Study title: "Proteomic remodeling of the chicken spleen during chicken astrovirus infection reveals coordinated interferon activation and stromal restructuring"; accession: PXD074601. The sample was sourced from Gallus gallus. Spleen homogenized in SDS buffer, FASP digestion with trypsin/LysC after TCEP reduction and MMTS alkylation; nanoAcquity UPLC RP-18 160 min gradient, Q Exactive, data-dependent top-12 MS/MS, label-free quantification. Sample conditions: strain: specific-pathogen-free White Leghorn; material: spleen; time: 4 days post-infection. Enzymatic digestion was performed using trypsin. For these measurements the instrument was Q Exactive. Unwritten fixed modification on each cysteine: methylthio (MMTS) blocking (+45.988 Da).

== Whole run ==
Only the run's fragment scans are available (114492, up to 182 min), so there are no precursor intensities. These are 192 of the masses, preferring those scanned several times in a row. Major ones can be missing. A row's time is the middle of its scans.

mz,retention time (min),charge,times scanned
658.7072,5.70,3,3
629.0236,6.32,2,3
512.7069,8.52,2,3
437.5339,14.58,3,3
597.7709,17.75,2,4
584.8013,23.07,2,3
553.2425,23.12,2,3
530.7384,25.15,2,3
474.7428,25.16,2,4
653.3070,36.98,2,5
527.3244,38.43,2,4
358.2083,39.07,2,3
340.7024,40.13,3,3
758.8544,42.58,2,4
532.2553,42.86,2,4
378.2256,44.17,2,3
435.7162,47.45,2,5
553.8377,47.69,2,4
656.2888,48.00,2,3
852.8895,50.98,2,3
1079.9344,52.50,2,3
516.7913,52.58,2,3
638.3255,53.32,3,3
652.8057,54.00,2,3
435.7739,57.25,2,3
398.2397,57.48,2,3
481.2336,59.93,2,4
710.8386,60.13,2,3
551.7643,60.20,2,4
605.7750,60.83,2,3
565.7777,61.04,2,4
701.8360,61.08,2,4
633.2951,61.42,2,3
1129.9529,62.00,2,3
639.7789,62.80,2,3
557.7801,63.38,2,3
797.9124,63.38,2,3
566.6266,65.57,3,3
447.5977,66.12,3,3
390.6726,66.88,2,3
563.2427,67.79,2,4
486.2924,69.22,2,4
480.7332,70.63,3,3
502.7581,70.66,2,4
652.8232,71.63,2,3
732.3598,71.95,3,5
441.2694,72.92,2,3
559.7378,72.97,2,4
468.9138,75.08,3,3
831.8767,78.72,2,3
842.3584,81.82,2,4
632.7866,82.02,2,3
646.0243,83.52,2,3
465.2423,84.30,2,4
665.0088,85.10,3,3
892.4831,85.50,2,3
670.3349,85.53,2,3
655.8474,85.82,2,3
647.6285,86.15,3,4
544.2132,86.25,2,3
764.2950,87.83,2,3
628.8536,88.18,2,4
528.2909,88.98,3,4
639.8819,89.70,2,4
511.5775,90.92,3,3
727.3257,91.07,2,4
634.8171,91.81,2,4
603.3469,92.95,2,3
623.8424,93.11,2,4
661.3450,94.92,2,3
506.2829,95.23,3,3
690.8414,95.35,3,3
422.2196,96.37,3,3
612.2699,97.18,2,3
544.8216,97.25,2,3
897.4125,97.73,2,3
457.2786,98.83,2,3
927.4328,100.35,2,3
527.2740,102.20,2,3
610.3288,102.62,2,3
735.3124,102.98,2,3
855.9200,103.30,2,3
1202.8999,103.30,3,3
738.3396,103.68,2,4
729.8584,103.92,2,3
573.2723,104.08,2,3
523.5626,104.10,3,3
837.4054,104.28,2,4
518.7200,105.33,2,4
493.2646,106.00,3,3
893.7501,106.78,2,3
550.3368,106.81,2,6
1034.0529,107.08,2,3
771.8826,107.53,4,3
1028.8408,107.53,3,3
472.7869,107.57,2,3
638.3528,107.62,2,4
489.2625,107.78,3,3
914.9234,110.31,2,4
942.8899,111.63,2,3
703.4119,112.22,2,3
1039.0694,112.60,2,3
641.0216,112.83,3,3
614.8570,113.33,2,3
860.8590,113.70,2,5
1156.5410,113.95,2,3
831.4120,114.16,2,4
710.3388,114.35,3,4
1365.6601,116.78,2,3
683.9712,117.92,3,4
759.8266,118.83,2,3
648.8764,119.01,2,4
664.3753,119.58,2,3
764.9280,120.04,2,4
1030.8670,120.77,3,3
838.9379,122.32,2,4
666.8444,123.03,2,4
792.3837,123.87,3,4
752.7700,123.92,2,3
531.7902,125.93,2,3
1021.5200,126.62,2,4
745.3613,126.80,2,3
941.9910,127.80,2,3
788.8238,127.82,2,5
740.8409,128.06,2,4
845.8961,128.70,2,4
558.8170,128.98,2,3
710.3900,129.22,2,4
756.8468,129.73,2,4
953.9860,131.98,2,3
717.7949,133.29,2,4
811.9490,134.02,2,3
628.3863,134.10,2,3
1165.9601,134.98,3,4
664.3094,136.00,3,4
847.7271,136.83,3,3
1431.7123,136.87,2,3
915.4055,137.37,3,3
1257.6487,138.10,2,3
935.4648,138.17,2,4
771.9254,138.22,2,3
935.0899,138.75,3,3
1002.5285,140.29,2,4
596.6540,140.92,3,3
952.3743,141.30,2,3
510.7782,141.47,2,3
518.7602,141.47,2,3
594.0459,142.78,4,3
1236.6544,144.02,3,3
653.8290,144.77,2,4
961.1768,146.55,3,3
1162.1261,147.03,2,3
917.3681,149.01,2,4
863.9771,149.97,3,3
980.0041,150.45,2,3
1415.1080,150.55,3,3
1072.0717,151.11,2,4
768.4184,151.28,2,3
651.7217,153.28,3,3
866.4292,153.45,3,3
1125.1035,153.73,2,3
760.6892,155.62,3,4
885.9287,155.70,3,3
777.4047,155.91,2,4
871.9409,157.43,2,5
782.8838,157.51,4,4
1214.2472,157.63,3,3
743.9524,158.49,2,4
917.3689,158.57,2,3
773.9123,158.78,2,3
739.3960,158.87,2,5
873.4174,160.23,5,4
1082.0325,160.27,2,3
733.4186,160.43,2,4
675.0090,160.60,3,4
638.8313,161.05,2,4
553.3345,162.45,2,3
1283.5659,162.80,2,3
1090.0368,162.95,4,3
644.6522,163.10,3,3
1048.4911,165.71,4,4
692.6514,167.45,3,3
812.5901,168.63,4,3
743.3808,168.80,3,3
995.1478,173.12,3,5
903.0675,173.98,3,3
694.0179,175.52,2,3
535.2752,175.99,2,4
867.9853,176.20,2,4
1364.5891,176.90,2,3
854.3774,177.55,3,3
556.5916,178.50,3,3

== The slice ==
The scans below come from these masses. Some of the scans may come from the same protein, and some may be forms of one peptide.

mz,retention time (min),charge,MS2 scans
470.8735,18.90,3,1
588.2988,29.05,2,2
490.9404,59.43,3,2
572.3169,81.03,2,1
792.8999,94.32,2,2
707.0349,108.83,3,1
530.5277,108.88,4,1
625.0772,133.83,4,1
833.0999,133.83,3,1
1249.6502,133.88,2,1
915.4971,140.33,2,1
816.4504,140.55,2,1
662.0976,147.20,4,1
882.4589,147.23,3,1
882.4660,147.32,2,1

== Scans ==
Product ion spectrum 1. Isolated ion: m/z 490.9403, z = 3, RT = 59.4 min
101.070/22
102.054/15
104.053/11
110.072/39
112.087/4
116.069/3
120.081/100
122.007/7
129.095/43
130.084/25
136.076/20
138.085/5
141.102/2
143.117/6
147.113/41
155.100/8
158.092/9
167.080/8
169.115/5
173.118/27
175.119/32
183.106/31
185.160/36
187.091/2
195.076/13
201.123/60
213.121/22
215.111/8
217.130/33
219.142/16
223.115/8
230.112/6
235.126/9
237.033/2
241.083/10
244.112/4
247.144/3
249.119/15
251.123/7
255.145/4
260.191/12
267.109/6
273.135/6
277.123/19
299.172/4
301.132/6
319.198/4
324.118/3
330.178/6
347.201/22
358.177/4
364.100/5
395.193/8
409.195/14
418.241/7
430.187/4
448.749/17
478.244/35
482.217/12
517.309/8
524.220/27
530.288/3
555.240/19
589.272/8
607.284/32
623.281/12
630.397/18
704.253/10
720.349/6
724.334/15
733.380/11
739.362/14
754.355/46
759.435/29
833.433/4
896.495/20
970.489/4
Peak identities:
| m/z | ion |
|---|---|
| 175.119 | y1 +R |
| 347.201 | y3 +TA |
| 418.241 | y4 +A |
| 517.309 | y5 +V |
| 630.397 | y6 +L |
| 759.435 | y7 +E |
| 896.495 | y8 +H |
| 448.749 | y8^2 |
| 530.288 | y9^2 +Y |
| 158.092 | y1-NH3 |
| 330.178 | y3-NH3 |
| 101.070 | Imm-Q |
| 102.054 | Imm-E |
| 110.072 | Imm-H |
| 112.087 | Imm-R-NH3 |
| 136.076 | Imm-Y |
Top hit: IVAQYHELVATAR
Estimated confidence: 0.99
Protein: MICOS complex subunit MIC60 (IMMT, A0A8V0Z4N2)

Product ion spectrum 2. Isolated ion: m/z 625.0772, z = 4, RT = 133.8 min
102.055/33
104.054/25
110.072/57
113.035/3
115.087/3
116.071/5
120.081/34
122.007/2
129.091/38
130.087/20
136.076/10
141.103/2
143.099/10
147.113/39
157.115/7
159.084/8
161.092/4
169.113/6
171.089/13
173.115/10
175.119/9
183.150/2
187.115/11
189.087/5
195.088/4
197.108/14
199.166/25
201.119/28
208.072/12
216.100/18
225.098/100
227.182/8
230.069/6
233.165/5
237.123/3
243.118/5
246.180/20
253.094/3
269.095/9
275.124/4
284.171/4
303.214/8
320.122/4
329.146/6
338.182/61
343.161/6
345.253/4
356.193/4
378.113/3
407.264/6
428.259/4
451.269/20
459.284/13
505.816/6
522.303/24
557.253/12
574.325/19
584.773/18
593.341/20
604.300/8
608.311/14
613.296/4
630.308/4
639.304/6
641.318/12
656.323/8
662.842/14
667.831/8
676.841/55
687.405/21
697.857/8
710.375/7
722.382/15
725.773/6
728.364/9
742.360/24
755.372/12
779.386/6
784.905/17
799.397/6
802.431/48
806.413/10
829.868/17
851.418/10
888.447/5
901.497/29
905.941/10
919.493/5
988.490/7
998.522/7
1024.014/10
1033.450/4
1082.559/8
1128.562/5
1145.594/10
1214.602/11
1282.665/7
Peak identities:
| m/z | ion |
|---|---|
| 147.113 | y1 +K |
| 246.180 | y2 +V |
| 345.253 | y3 +V |
| 459.284 | y4 +N |
| 574.325 | y5 +D |
| 687.405 | y6 +L |
| 802.431 | y7 +D |
| 901.497 | y8 +V |
| 1282.665 | y11 +HMI |
| 710.375 | y12^2 +H |
| 888.447 | y15^2 +ENL |
| 988.490 | y17^2 +AE |
| 1024.014 | y18^2 +A |
| 225.098 | b2 +SH |
| 338.182 | b3 +I |
| 451.269 | b4 +I |
| 522.303 | b5 +A |
| 593.341 | b6 +A |
| 722.382 | b7 +E |
| 851.418 | b8 +E |
| 608.311 | b11^2 +NLH |
| 676.841 | b12^2 +H |
| 742.360 | b13^2 +M |
| 905.941 | b16^2 +IVD |
| 604.300 | b16^3 |
| 130.087 | y1-NH3 |
| 667.831 | b12-H2O^2 |
| 275.124 | internal HH |
| 329.146 | internal DNV |
| 343.161 | internal LDN |
| 102.055 | Imm-E |
| 104.054 | Imm-M |
| 110.072 | Imm-H |
Top hit: SHIIAAEENLHHMIVDLDNVVK
Estimated confidence: 0.99
Protein: MICOS complex subunit MIC60 (IMMT, A0A8V0Z4N2)

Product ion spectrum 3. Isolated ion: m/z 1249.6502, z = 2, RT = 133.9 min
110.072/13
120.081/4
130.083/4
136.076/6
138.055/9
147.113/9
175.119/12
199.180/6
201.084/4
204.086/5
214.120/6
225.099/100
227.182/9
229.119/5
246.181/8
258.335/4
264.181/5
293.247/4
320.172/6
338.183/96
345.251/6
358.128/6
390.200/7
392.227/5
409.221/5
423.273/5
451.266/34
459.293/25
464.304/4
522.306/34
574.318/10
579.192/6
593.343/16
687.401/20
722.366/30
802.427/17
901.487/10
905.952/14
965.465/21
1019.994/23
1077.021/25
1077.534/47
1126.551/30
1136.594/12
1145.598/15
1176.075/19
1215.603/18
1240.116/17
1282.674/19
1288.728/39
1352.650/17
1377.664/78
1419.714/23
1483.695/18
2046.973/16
Peak identities:
| m/z | ion |
|---|---|
| 147.113 | y1 +K |
| 246.181 | y2 +V |
| 345.251 | y3 +V |
| 459.293 | y4 +N |
| 574.318 | y5 +D |
| 687.401 | y6 +L |
| 802.427 | y7 +D |
| 901.487 | y8 +V |
| 1282.674 | y11 +HMI |
| 1419.714 | y12 +H |
| 225.099 | b2 +SH |
| 338.183 | b3 +I |
| 451.266 | b4 +I |
| 522.306 | b5 +A |
| 593.343 | b6 +A |
| 965.465 | b9 +EEN |
| 1215.603 | b11 +LH |
| 1352.650 | b12 +H |
| 1483.695 | b13 +M |
| 905.952 | b16^2 +IVD |
| 1019.994 | b18^2 +LD |
| 1077.021 | b19^2 +N |
| 1126.551 | b20^2 +V |
| 1176.075 | b21^2 +V |
| 320.172 | b3-H2O |
| 423.273 | a4 |
| 201.084 | internal AE |
| 214.120 | internal NV |
| 229.119 | internal DL |
| 110.072 | Imm-H |
Top hit: SHIIAAEENLHHMIVDLDNVVK selected as M+1
Estimated confidence: 0.99
Protein: MICOS complex subunit MIC60 (IMMT, A0A8V0Z4N2)

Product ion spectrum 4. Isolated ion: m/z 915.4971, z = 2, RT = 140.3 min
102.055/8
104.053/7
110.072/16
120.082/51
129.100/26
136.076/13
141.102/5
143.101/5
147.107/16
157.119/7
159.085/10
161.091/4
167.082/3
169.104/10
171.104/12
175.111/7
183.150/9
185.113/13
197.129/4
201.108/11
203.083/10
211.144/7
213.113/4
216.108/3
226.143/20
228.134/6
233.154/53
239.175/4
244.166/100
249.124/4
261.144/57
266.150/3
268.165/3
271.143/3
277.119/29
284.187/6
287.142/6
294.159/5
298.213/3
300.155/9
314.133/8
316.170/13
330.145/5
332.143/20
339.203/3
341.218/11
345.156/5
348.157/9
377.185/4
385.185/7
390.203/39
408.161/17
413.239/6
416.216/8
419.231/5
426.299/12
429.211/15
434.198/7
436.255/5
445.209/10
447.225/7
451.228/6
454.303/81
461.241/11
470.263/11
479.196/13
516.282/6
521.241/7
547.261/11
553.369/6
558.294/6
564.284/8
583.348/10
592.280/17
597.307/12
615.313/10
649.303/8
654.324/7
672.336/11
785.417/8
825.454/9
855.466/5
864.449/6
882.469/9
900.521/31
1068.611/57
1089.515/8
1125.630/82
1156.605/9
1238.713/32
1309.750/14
Peak identities:
| m/z | ion |
|---|---|
| 244.166 | y2 +PK |
| 454.303 | y4 +PI |
| 553.369 | y5 +V |
| 900.521 | y8 +PYS |
| 1068.611 | y10 +PA |
| 1125.630 | y11 +G |
| 1238.713 | y12 +L |
| 1309.750 | y13 +A |
| 785.417 | y15^2 +EM |
| 390.203 | b3 +LFE |
| 521.241 | b4 +M |
| 592.280 | b5 +A |
| 564.284 | a5 |
| 183.150 | internal PI-CO |
| 197.129 | internal VP |
| 203.083 | internal MA |
| 211.144 | internal PI |
| 249.124 | internal FE-CO |
| 266.150 | internal PAP |
| 268.165 | internal LGP |
| 277.119 | internal FE |
| 316.170 | internal MAL |
| 330.145 | internal PYS-H2O |
| 339.203 | internal ALGP |
| 348.157 | internal PYS |
| 408.161 | internal FEM |
| 429.211 | internal PAPY |
| 445.209 | internal EMAL |
| 447.225 | internal PYSV |
| 479.196 | internal FEMA |
| 615.313 | internal PAPYSV |
| 102.055 | Imm-E |
| 104.053 | Imm-M |
| 120.082 | Imm-F |
| 136.076 | Imm-Y |
Top hit: LFEMALGPAPYSVPIPK
Estimated confidence: 0.99
Protein: MICOS complex subunit MIC60 (IMMT, A0A8V0Z4N2)

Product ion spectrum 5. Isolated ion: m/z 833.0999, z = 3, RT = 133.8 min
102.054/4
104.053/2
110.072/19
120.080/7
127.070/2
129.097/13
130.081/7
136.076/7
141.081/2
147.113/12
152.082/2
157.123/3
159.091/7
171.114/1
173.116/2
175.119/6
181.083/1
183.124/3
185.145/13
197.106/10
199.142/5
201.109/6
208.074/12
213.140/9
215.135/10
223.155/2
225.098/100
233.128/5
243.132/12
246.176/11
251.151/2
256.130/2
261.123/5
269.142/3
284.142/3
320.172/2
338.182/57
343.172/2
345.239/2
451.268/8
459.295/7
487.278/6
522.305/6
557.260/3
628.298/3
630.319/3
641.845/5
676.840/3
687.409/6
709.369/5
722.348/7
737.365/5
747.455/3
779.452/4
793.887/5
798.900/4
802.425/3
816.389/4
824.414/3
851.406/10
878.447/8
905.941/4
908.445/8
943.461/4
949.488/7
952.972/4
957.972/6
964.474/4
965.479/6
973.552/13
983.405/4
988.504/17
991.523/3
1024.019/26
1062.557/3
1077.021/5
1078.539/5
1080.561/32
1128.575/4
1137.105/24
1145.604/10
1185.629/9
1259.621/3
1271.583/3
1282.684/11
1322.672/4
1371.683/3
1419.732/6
Same neutral mass as scan 2, at another charge and at about the same time. Shared peaks include that scan's y1, y2, y4, y6, y7, y11, y17^2 and y18^2.
Peak identities:
| m/z | ion |
|---|---|
| 147.113 | y1 +K |
| 246.176 | y2 +V |
| 459.295 | y4 +NV |
| 687.409 | y6 +LD |
| 802.425 | y7 +D |
| 1145.604 | y10 +MIV |
| 1282.684 | y11 +H |
| 641.845 | y11^2 |
| 1419.732 | y12 +H |
| 952.972 | y16^2 |
| 988.504 | y17^2 +A |
| 1024.019 | y18^2 +A |
| 1080.561 | y19^2 +I |
| 1137.105 | y20^2 +I |
| 225.098 | b2 +SH |
| 338.182 | b3 +I |
| 451.268 | b4 +I |
| 522.305 | b5 +A |
| 965.479 | b9 |
| 1078.539 | b10 +L |
| 676.840 | b12^2 +HH |
| 798.900 | b14^2 +MI |
| 905.941 | b16^2 +VD |
| 1077.021 | b19^2 +LDN |
| 1128.575 | y10-NH3 |
| 320.172 | b3-H2O |
| 197.106 | a2 |
| 223.155 | internal HI-CO |
| 251.151 | internal HI |
| 102.054 | Imm-E |
| 104.053 | Imm-M |
| 110.072 | Imm-H |
Top hit: SHIIAAEENLHHMIVDLDNVVK
Estimated confidence: 0.99
Protein: MICOS complex subunit MIC60 (IMMT, A0A8V0Z4N2)

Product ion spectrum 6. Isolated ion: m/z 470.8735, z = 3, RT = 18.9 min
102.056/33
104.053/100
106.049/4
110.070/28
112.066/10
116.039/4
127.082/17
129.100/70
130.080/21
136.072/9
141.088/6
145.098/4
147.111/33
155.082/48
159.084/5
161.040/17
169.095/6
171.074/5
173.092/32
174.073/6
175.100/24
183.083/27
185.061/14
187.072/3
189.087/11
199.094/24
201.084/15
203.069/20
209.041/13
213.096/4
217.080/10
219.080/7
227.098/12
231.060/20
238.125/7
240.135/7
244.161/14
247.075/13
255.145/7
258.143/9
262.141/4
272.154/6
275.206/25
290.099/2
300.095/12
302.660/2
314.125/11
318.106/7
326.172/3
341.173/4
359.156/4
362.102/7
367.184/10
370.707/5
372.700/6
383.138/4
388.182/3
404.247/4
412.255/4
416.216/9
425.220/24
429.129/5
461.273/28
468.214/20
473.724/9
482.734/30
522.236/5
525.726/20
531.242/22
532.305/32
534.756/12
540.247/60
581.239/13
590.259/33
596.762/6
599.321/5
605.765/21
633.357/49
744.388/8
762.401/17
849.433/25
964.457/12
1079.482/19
Peak identities:
| m/z | ion |
|---|---|
| 147.111 | y1 +K |
| 275.206 | y2 +K |
| 404.247 | y3 +E |
| 461.273 | y4 +G |
| 532.305 | y5 +A |
| 633.357 | y6 +T |
| 762.401 | y7 +E |
| 849.433 | y8 +S |
| 425.220 | y8^2 |
| 964.457 | y9 +D |
| 482.734 | y9^2 |
| 1079.482 | y10 +D |
| 540.247 | y10^2 |
| 605.765 | y11^2 +M |
| 201.084 | b2 +EA |
| 258.143 | y5-NH3^2 |
| 744.388 | y7-H2O |
| 372.700 | y7-H2O^2 |
| 416.216 | y8-H2O^2 |
| 473.724 | y9-H2O^2 |
| 531.242 | y10-H2O^2 |
| 596.762 | y11-H2O^2 |
| 102.056 | a1 |
| 173.092 | a2 |
| 187.072 | internal GE |
| 189.087 | internal SE-CO |
| 217.080 | internal SE |
| 219.080 | internal MD-CO |
| 231.060 | internal DD |
| 247.075 | internal MD |
| 359.156 | internal ETAG |
| 362.102 | internal MDD |
| 104.053 | Imm-M |
Top hit: EAMDDSETAGEKK
Estimated confidence: 0.99
Protein: MICOS complex subunit MIC60 (IMMT, A0A8V0Z4N2)

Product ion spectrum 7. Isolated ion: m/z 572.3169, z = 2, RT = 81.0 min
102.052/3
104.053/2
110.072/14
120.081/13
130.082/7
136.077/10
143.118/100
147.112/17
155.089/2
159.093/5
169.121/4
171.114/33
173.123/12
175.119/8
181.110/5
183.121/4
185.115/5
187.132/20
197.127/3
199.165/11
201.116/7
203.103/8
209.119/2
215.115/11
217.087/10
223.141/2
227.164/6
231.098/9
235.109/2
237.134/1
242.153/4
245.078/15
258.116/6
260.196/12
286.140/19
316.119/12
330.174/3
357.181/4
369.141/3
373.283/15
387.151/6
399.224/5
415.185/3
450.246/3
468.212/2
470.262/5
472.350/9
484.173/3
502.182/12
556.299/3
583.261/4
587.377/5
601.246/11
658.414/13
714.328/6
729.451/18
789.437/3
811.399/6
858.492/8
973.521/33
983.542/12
Peak identities:
| m/z | ion |
|---|---|
| 147.112 | y1 +K |
| 260.196 | y2 +L |
| 373.283 | y3 +L |
| 472.350 | y4 +V |
| 587.377 | y5 +D |
| 658.414 | y6 +A |
| 729.451 | y7 +A |
| 858.492 | y8 +E |
| 973.521 | y9 +D |
| 171.114 | b2 +AV |
| 286.140 | b3 +D |
| 415.185 | b4 +E |
| 468.212 | b5-H2O |
| 143.118 | a2 |
| 245.078 | internal DE |
| 387.151 | internal DEAA |
| 399.224 | internal ADVL |
Top hit: AVDEAADVLLK
Estimated confidence: 0.99
Protein: MICOS complex subunit MIC60 (IMMT, A0A8V0Z4N2)

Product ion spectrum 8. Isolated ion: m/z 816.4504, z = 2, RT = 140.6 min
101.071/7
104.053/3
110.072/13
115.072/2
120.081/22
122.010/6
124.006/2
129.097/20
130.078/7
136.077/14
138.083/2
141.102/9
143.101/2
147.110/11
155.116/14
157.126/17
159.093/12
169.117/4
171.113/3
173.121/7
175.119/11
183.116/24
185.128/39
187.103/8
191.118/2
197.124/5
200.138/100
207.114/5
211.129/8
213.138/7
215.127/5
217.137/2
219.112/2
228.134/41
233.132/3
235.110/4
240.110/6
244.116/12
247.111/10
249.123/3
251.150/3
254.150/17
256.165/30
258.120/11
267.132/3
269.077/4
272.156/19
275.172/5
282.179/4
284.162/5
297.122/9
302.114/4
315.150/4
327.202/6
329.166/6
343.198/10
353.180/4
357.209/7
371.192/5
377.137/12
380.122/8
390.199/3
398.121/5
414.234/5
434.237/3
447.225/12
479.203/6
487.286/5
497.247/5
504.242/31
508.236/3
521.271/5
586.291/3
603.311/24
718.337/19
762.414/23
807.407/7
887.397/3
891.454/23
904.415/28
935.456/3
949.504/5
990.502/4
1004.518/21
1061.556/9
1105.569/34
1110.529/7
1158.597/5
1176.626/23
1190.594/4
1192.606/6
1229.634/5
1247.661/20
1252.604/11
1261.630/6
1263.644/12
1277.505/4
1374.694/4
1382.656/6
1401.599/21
Peak identities:
| m/z | ion |
|---|---|
| 175.119 | y1 +R |
| 434.237 | y4 +STA |
| 521.271 | y5 +S |
| 762.414 | y8 +GAL |
| 891.454 | y9 +E |
| 1176.626 | y12 +ATL |
| 1247.661 | y13 +A |
| 272.156 | b3 +ISA |
| 504.242 | y5-NH3 |
| 1229.634 | y13-H2O |
| 183.116 | b2-H2O |
| 254.150 | b3-H2O |
| 256.165 | internal ALA |
| 327.202 | internal ALAA |
| 343.198 | internal SALA |
| 371.192 | internal LEGA |
Top hit: ISALAATLEGALSSTAR
Estimated confidence: 0.99
Protein: MICOS complex subunit MIC60 (IMMT, A0A8V0Z4N2)

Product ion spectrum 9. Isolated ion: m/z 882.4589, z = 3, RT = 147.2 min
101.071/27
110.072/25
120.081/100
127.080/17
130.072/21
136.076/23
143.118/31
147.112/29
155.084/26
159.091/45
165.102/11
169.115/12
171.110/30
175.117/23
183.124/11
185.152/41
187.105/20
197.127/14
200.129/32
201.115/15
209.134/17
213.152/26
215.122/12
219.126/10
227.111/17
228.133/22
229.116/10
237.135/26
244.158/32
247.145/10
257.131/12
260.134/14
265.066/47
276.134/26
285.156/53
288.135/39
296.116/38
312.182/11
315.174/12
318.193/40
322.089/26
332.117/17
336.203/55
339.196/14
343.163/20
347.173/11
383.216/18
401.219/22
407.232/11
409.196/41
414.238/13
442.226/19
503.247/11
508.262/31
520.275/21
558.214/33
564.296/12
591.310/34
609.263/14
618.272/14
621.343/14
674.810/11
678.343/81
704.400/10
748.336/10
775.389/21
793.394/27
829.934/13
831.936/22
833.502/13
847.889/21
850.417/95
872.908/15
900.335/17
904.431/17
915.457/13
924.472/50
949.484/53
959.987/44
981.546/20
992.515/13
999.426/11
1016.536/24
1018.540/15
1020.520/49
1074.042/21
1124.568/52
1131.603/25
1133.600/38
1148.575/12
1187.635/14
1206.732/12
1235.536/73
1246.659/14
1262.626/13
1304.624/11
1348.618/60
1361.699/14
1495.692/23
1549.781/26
Peak identities:
| m/z | ion |
|---|---|
| 175.117 | y1 +R |
| 312.182 | y2 +H |
| 383.216 | y3 +A |
| 520.275 | y4 +H |
| 591.310 | y5 +A |
| 704.400 | y6 +I |
| 1018.540 | y9 +NSL |
| 1246.659 | y11 +DL |
| 1361.699 | y12 +D |
| 1549.781 | y14 +ST |
| 775.389 | y14^2 |
| 831.936 | y15^2 +L |
| 924.472 | y17^2 +GQ |
| 959.987 | y18^2 +A |
| 1016.536 | y19^2 +L |
| 1074.042 | y20^2 +D |
| 1124.568 | y21^2 +T |
| 171.110 | b2 +GL |
| 285.156 | b3 +N |
| 503.247 | y4-NH3 |
| 915.457 | y17-H2O^2 |
| 143.118 | a2 |
| 343.163 | internal DLN |
| 101.071 | Imm-Q |
| 110.072 | Imm-H |
Top hit: GLNITDLAGQLSTDDLNSLIAHAHR
Estimated confidence: 0.99
Protein: MICOS complex subunit MIC60 (IMMT, A0A8V0Z4N2)

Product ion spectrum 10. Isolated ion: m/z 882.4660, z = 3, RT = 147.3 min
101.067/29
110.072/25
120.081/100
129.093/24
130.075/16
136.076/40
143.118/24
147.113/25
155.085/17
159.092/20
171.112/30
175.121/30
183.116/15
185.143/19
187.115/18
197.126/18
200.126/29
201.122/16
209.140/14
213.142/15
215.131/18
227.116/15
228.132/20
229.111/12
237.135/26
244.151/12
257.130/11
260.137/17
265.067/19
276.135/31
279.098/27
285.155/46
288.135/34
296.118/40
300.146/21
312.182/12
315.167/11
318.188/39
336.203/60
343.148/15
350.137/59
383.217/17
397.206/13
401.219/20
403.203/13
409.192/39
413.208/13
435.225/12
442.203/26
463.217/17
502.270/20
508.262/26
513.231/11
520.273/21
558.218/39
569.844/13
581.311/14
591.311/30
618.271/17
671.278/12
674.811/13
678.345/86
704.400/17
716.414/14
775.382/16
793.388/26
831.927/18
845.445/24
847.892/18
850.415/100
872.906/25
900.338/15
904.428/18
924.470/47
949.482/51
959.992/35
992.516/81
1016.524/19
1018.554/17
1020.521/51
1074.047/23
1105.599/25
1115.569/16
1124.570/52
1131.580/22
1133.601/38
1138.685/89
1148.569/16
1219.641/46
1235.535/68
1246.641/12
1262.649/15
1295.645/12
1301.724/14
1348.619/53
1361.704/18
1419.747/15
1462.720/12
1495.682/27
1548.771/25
Same precursor as scan 9 and at about the same time. The peaks in common include that scan's y12, y14^2, y15^2, y17^2, y18^2, y19^2, y20^2 and y21^2.
Peak identities:
| m/z | ion |
|---|---|
| 175.121 | y1 +R |
| 312.182 | y2 +H |
| 383.217 | y3 +A |
| 520.273 | y4 +H |
| 591.311 | y5 +A |
| 704.400 | y6 +I |
| 1018.554 | y9 +NSL |
| 1246.641 | y11 +DL |
| 1361.704 | y12 +D |
| 1462.720 | y13 +T |
| 775.382 | y14^2 +S |
| 831.927 | y15^2 +L |
| 924.470 | y17^2 +GQ |
| 959.992 | y18^2 +A |
| 1016.524 | y19^2 +L |
| 1074.047 | y20^2 +D |
| 1124.570 | y21^2 +T |
| 171.112 | b2 +GL |
| 285.155 | b3 +N |
| 1115.569 | y21-H2O^2 |
| 143.118 | a2 |
| 110.072 | Imm-H |
Top hit: GLNITDLAGQLSTDDLNSLIAHAHR
Estimated confidence: 0.90
Protein: MICOS complex subunit MIC60 (IMMT, A0A8V0Z4N2)

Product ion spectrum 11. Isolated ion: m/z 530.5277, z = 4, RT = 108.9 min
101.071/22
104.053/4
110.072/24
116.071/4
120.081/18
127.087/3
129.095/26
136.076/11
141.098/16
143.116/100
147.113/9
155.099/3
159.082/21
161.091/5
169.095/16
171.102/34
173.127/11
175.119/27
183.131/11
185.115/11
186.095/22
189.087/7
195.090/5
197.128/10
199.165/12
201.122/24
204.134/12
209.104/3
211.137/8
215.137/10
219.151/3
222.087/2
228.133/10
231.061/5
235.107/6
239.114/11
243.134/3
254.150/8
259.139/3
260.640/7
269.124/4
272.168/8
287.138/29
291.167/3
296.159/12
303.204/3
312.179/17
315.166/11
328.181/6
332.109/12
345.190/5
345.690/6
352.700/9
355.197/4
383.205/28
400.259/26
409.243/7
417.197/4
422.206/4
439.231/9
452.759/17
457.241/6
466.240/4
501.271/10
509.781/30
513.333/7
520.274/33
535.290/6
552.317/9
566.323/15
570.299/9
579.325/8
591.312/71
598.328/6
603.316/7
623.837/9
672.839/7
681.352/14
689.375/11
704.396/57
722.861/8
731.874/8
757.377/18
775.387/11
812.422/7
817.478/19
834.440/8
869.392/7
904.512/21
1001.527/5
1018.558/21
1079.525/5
Peak identities:
| m/z | ion |
|---|---|
| 175.119 | y1 +R |
| 312.179 | y2 +H |
| 520.274 | y4 +HA |
| 260.640 | y4^2 |
| 591.312 | y5 +A |
| 296.159 | y5^2 |
| 704.396 | y6 +I |
| 352.700 | y6^2 |
| 817.478 | y7 +L |
| 409.243 | y7^2 |
| 904.512 | y8 +S |
| 452.759 | y8^2 |
| 1018.558 | y9 +N |
| 509.781 | y9^2 |
| 566.323 | y10^2 +L |
| 623.837 | y11^2 +D |
| 681.352 | y12^2 +D |
| 731.874 | y13^2 +T |
| 775.387 | y14^2 +S |
| 457.241 | b5 |
| 1001.527 | y9-NH3 |
| 501.271 | y9-NH3^2 |
| 672.839 | y12-NH3^2 |
| 254.150 | b3-H2O |
| 439.231 | b5-H2O |
| 552.317 | b6-H2O |
| 143.116 | a2 |
| 161.091 | internal ST-CO |
| 173.127 | internal LS-CO |
| 189.087 | internal ST |
| 197.128 | internal LT-H2O |
| 201.122 | internal LS |
| 209.104 | internal AH |
| 215.137 | internal LT |
| 228.133 | internal LN |
| 231.061 | internal DD |
| 315.166 | internal LNS |
| 332.109 | internal TDD |
| 417.197 | internal LSTD |
| 101.071 | Imm-Q |
| 110.072 | Imm-H |
Top hit: GLTGQLSTDDLNSLIAHAHR
Estimated confidence: 0.99
Protein: a variant or close relative of MICOS complex subunit MIC60 (IMMT, A0A8V0Z4N2)

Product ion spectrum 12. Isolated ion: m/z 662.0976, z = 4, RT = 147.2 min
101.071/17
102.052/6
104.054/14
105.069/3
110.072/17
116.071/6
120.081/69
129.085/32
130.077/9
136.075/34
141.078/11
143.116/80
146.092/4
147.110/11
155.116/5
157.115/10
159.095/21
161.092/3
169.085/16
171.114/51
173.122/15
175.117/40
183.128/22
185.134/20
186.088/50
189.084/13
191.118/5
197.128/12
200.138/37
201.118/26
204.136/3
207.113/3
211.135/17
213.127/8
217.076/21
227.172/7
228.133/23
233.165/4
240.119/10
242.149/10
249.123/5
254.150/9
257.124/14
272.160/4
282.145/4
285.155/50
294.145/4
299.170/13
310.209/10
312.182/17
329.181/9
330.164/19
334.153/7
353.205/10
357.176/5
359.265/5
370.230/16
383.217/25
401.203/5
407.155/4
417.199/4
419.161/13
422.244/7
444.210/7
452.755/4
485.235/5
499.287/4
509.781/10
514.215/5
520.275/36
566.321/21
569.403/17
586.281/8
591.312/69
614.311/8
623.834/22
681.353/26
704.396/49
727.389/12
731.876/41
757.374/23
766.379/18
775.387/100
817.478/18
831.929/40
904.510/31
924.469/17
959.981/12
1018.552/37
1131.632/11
The same neutral mass as scan 9, at another charge and at about the same time. Shared peaks include that scan's y4, y5, y6, y9, y14^2, y15^2, y17^2 and y18^2.
Peak identities:
| m/z | ion |
|---|---|
| 175.117 | y1 +R |
| 312.182 | y2 +H |
| 383.217 | y3 +A |
| 520.275 | y4 +H |
| 591.312 | y5 +A |
| 704.396 | y6 +I |
| 817.478 | y7 +L |
| 904.510 | y8 +S |
| 452.755 | y8^2 |
| 1018.552 | y9 +N |
| 509.781 | y9^2 |
| 1131.632 | y10 +L |
| 566.321 | y10^2 |
| 623.834 | y11^2 +D |
| 681.353 | y12^2 +D |
| 731.876 | y13^2 +T |
| 775.387 | y14^2 +S |
| 831.929 | y15^2 +L |
| 924.469 | y17^2 +GQ |
| 959.981 | y18^2 +A |
| 171.114 | b2 +GL |
| 285.155 | b3 +N |
| 499.287 | b5 +IT |
| 614.311 | b6 +D |
| 727.389 | b7 +L |
| 766.379 | y14-H2O^2 |
| 143.116 | a2 |
| 186.088 | internal GQ |
| 200.138 | internal LN-CO |
| 228.133 | internal LN |
| 242.149 | internal QL |
| 257.124 | internal AGQ |
| 299.170 | internal GQL |
| 329.181 | internal NIT |
| 330.164 | internal ITD |
| 357.176 | internal DLAG |
| 401.203 | internal TDLA |
| 417.199 | internal LSTD |
| 444.210 | internal NITD |
| 101.071 | Imm-Q |
| 110.072 | Imm-H |
Top hit: GLNITDLAGQLSTDDLNSLIAHAHR
Estimated confidence: 0.99
Protein: MICOS complex subunit MIC60 (IMMT, A0A8V0Z4N2)

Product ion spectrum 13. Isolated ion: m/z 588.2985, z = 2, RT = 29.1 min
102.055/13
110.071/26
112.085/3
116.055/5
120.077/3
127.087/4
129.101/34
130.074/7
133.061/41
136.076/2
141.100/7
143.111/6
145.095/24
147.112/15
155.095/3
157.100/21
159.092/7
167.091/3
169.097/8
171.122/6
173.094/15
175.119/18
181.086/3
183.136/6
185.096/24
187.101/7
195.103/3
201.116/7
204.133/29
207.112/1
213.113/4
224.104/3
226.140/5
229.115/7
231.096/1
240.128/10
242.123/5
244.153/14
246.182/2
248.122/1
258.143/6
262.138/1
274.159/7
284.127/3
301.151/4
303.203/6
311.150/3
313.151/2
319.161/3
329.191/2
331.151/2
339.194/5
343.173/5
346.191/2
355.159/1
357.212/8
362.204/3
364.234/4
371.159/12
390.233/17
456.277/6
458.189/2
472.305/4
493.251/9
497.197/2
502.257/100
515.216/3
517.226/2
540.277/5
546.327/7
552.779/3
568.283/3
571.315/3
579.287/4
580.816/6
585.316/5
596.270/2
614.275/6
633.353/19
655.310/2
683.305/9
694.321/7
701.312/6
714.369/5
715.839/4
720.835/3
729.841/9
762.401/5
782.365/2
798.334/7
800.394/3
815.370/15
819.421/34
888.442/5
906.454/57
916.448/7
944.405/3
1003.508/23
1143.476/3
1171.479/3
Peak identities:
| m/z | ion |
|---|---|
| 147.112 | y1 +K |
| 204.133 | y2 +G |
| 303.203 | y3 +V |
| 390.233 | y4 +S |
| 546.327 | y6 +GV |
| 633.353 | y7 +S |
| 762.401 | y8 +E |
| 819.421 | y9 +G |
| 906.454 | y10 +S |
| 1003.508 | y11 +P |
| 502.257 | y11^2 |
| 552.779 | y12^2 +T |
| 173.094 | b2 +AT |
| 129.101 | y1-H2O |
| 888.442 | y10-H2O |
| 493.251 | y11-H2O^2 |
| 145.095 | a2 |
| 579.287 | precursor-H2O^2 |
| 371.159 | internal PSGE |
| 458.189 | internal PSGES |
| 102.055 | Imm-E |
Top hit: ATPSGESGVSVGK
Estimated confidence: 0.99
Protein: MICOS complex subunit MIC60 (IMMT, A0A8V0Z4N2)

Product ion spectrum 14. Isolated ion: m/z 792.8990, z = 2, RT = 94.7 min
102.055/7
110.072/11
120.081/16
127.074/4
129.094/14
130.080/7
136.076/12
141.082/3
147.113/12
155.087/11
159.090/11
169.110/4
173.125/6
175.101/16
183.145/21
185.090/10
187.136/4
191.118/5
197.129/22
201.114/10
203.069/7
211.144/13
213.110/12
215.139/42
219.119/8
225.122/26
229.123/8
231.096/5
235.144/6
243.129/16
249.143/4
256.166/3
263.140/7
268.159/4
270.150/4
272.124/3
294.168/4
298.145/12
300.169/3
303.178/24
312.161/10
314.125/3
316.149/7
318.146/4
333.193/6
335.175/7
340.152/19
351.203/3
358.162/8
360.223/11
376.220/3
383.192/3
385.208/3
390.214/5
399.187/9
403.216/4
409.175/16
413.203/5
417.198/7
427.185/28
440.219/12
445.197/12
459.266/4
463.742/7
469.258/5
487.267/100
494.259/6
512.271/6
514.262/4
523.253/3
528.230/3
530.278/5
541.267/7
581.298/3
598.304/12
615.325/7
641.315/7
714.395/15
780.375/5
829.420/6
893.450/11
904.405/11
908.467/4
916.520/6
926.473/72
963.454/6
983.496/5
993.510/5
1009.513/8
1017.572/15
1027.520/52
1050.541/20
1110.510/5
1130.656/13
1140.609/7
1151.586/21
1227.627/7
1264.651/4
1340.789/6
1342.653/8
Peak identities:
| m/z | ion |
|---|---|
| 147.113 | y1 +K |
| 333.193 | y2 +W |
| 390.214 | y3 +G |
| 487.267 | y4 +P |
| 615.325 | y5 +Q |
| 714.395 | y6 +V |
| 829.420 | y7 +D |
| 926.473 | y8 +P |
| 463.742 | y8^2 |
| 1027.520 | y9 +T |
| 514.262 | y9^2 |
| 1140.609 | y10 +I |
| 1227.627 | y11 +S |
| 1342.653 | y12 +D |
| 358.162 | b3 +ELD |
| 445.197 | b4 +S |
| 469.258 | y4-H2O |
| 598.304 | y5-NH3 |
| 908.467 | y8-H2O |
| 1009.513 | y9-H2O |
| 225.122 | b2-H2O |
| 340.152 | b3-H2O |
| 427.185 | b4-H2O |
| 641.315 | b6-H2O |
| 102.055 | a1 |
| 215.139 | a2 |
| 417.198 | a4 |
| 316.149 | internal LDS |
| 413.203 | internal TPDV |
| 159.090 | Imm-W |
Top hit: ELDSITPDVQPGWK
Estimated confidence: 0.99
Protein: MICOS complex subunit MIC60 (IMMT, A0A8V0Z4N2)

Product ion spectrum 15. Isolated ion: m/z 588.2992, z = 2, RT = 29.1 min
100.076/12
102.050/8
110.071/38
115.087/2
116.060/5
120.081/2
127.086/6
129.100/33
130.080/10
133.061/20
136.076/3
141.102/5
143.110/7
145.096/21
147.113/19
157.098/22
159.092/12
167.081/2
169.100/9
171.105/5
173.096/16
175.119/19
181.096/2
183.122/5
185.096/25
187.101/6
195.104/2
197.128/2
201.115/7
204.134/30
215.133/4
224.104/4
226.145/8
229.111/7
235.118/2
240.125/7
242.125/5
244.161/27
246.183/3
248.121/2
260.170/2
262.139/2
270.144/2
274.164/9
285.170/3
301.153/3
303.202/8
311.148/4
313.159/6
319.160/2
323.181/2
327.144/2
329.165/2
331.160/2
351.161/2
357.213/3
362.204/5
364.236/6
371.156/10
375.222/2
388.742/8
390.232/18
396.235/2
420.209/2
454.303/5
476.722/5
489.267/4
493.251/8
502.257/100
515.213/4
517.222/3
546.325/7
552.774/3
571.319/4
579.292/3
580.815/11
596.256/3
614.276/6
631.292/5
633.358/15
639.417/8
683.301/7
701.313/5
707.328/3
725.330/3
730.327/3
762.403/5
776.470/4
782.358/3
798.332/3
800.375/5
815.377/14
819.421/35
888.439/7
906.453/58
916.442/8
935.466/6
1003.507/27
The same precursor as scan 13 and at about the same time. The peaks in common include scan 13's y4, y6, y7, y8, y9, y10, y11 and y11^2.
Peak identities:
| m/z | ion |
|---|---|
| 147.113 | y1 +K |
| 204.134 | y2 +G |
| 303.202 | y3 +V |
| 390.232 | y4 +S |
| 546.325 | y6 +GV |
| 633.358 | y7 +S |
| 762.403 | y8 +E |
| 819.421 | y9 +G |
| 906.453 | y10 +S |
| 1003.507 | y11 +P |
| 502.257 | y11^2 |
| 270.144 | b3 +ATP |
| 888.439 | y10-H2O |
| 493.251 | y11-H2O^2 |
| 145.096 | a2 |
| 579.292 | precursor-H2O^2 |
| 331.160 | internal SGVS |
| 371.156 | internal PSGE |
| 515.213 | internal PSGESG |
Top hit: ATPSGESGVSVGK
Estimated confidence: 0.99
Protein: MICOS complex subunit MIC60 (IMMT, A0A8V0Z4N2)

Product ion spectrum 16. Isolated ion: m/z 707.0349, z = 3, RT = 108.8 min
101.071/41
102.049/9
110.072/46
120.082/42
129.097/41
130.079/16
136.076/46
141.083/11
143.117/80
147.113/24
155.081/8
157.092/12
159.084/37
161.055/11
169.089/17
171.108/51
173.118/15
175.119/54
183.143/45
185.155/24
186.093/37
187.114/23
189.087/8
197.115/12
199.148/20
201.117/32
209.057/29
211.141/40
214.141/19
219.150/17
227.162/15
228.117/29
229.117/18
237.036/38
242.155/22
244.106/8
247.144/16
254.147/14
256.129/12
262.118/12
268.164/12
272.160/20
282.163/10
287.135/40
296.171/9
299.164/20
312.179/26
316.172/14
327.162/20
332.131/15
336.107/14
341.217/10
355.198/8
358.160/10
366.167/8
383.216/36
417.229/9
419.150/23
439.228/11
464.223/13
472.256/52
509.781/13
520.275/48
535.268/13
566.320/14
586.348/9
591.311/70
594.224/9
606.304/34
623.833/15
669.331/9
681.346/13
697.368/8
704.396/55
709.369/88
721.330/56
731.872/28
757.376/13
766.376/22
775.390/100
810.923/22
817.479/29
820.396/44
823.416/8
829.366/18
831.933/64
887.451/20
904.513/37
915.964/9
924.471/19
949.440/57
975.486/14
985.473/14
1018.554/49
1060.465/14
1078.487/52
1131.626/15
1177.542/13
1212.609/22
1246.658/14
Same neutral mass as scan 11, in a different charge state and at about the same time. Recurring here: scan 11's y8, y9, y9^2, y10^2, y11^2, y12^2, y13^2 and y14^2.
Peak identities:
| m/z | ion |
|---|---|
| 175.119 | y1 +R |
| 312.179 | y2 +H |
| 383.216 | y3 +A |
| 520.275 | y4 +H |
| 591.311 | y5 +A |
| 704.396 | y6 +I |
| 817.479 | y7 +L |
| 904.513 | y8 +S |
| 1018.554 | y9 +N |
| 509.781 | y9^2 |
| 1131.626 | y10 +L |
| 566.320 | y10^2 |
| 1246.658 | y11 +D |
| 623.833 | y11^2 |
| 681.346 | y12^2 +D |
| 731.872 | y13^2 +T |
| 775.390 | y14^2 +S |
| 831.933 | y15^2 +L |
| 924.471 | y17^2 +GQ |
| 272.160 | b3 +GLT |
| 766.376 | y14-H2O^2 |
| 823.416 | y15-NH3^2 |
| 887.451 | y16-NH3^2 |
| 915.964 | y17-NH3^2 |
| 254.147 | b3-H2O |
| 439.228 | b5-H2O |
| 143.117 | a2 |
| 287.135 | internal TGQ |
| 101.071 | Imm-Q |
| 110.072 | Imm-H |
Top hit: GLTGQLSTDDLNSLIAHAHR
Estimated confidence: 0.99
Protein: a variant or close relative of MICOS complex subunit MIC60 (IMMT, A0A8V0Z4N2)

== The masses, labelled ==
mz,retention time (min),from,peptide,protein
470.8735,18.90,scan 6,EAMDDSETAGEKK,IMMT
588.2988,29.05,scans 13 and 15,ATPSGESGVSVGK,IMMT
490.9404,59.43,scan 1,IVAQYHELVATAR,IMMT
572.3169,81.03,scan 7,AVDEAADVLLK,IMMT
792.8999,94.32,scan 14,ELDSITPDVQPGWK,IMMT
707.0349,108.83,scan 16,GLTGQLSTDDLNSLIAHAHR,a variant or close relative of IMMT
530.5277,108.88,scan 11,GLTGQLSTDDLNSLIAHAHR,a variant or close relative of IMMT
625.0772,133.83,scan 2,SHIIAAEENLHHMIVDLDNVVK,IMMT
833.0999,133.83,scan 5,SHIIAAEENLHHMIVDLDNVVK,IMMT
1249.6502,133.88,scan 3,SHIIAAEENLHHMIVDLDNVVK selected as M+1,IMMT
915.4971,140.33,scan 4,LFEMALGPAPYSVPIPK,IMMT
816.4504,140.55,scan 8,ISALAATLEGALSSTAR,IMMT
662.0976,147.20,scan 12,GLNITDLAGQLSTDDLNSLIAHAHR,IMMT
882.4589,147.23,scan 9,GLNITDLAGQLSTDDLNSLIAHAHR,IMMT
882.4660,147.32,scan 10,GLNITDLAGQLSTDDLNSLIAHAHR,IMMT

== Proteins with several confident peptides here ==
- Scans 1, 2, 3, 4, 5, 6, 7, 8, 9, 10, 11, 12, 13, 14, 15 and 16: 10 peptides of MICOS complex subunit MIC60 (IMMT, A0A8V0Z4N2) or of its close relatives.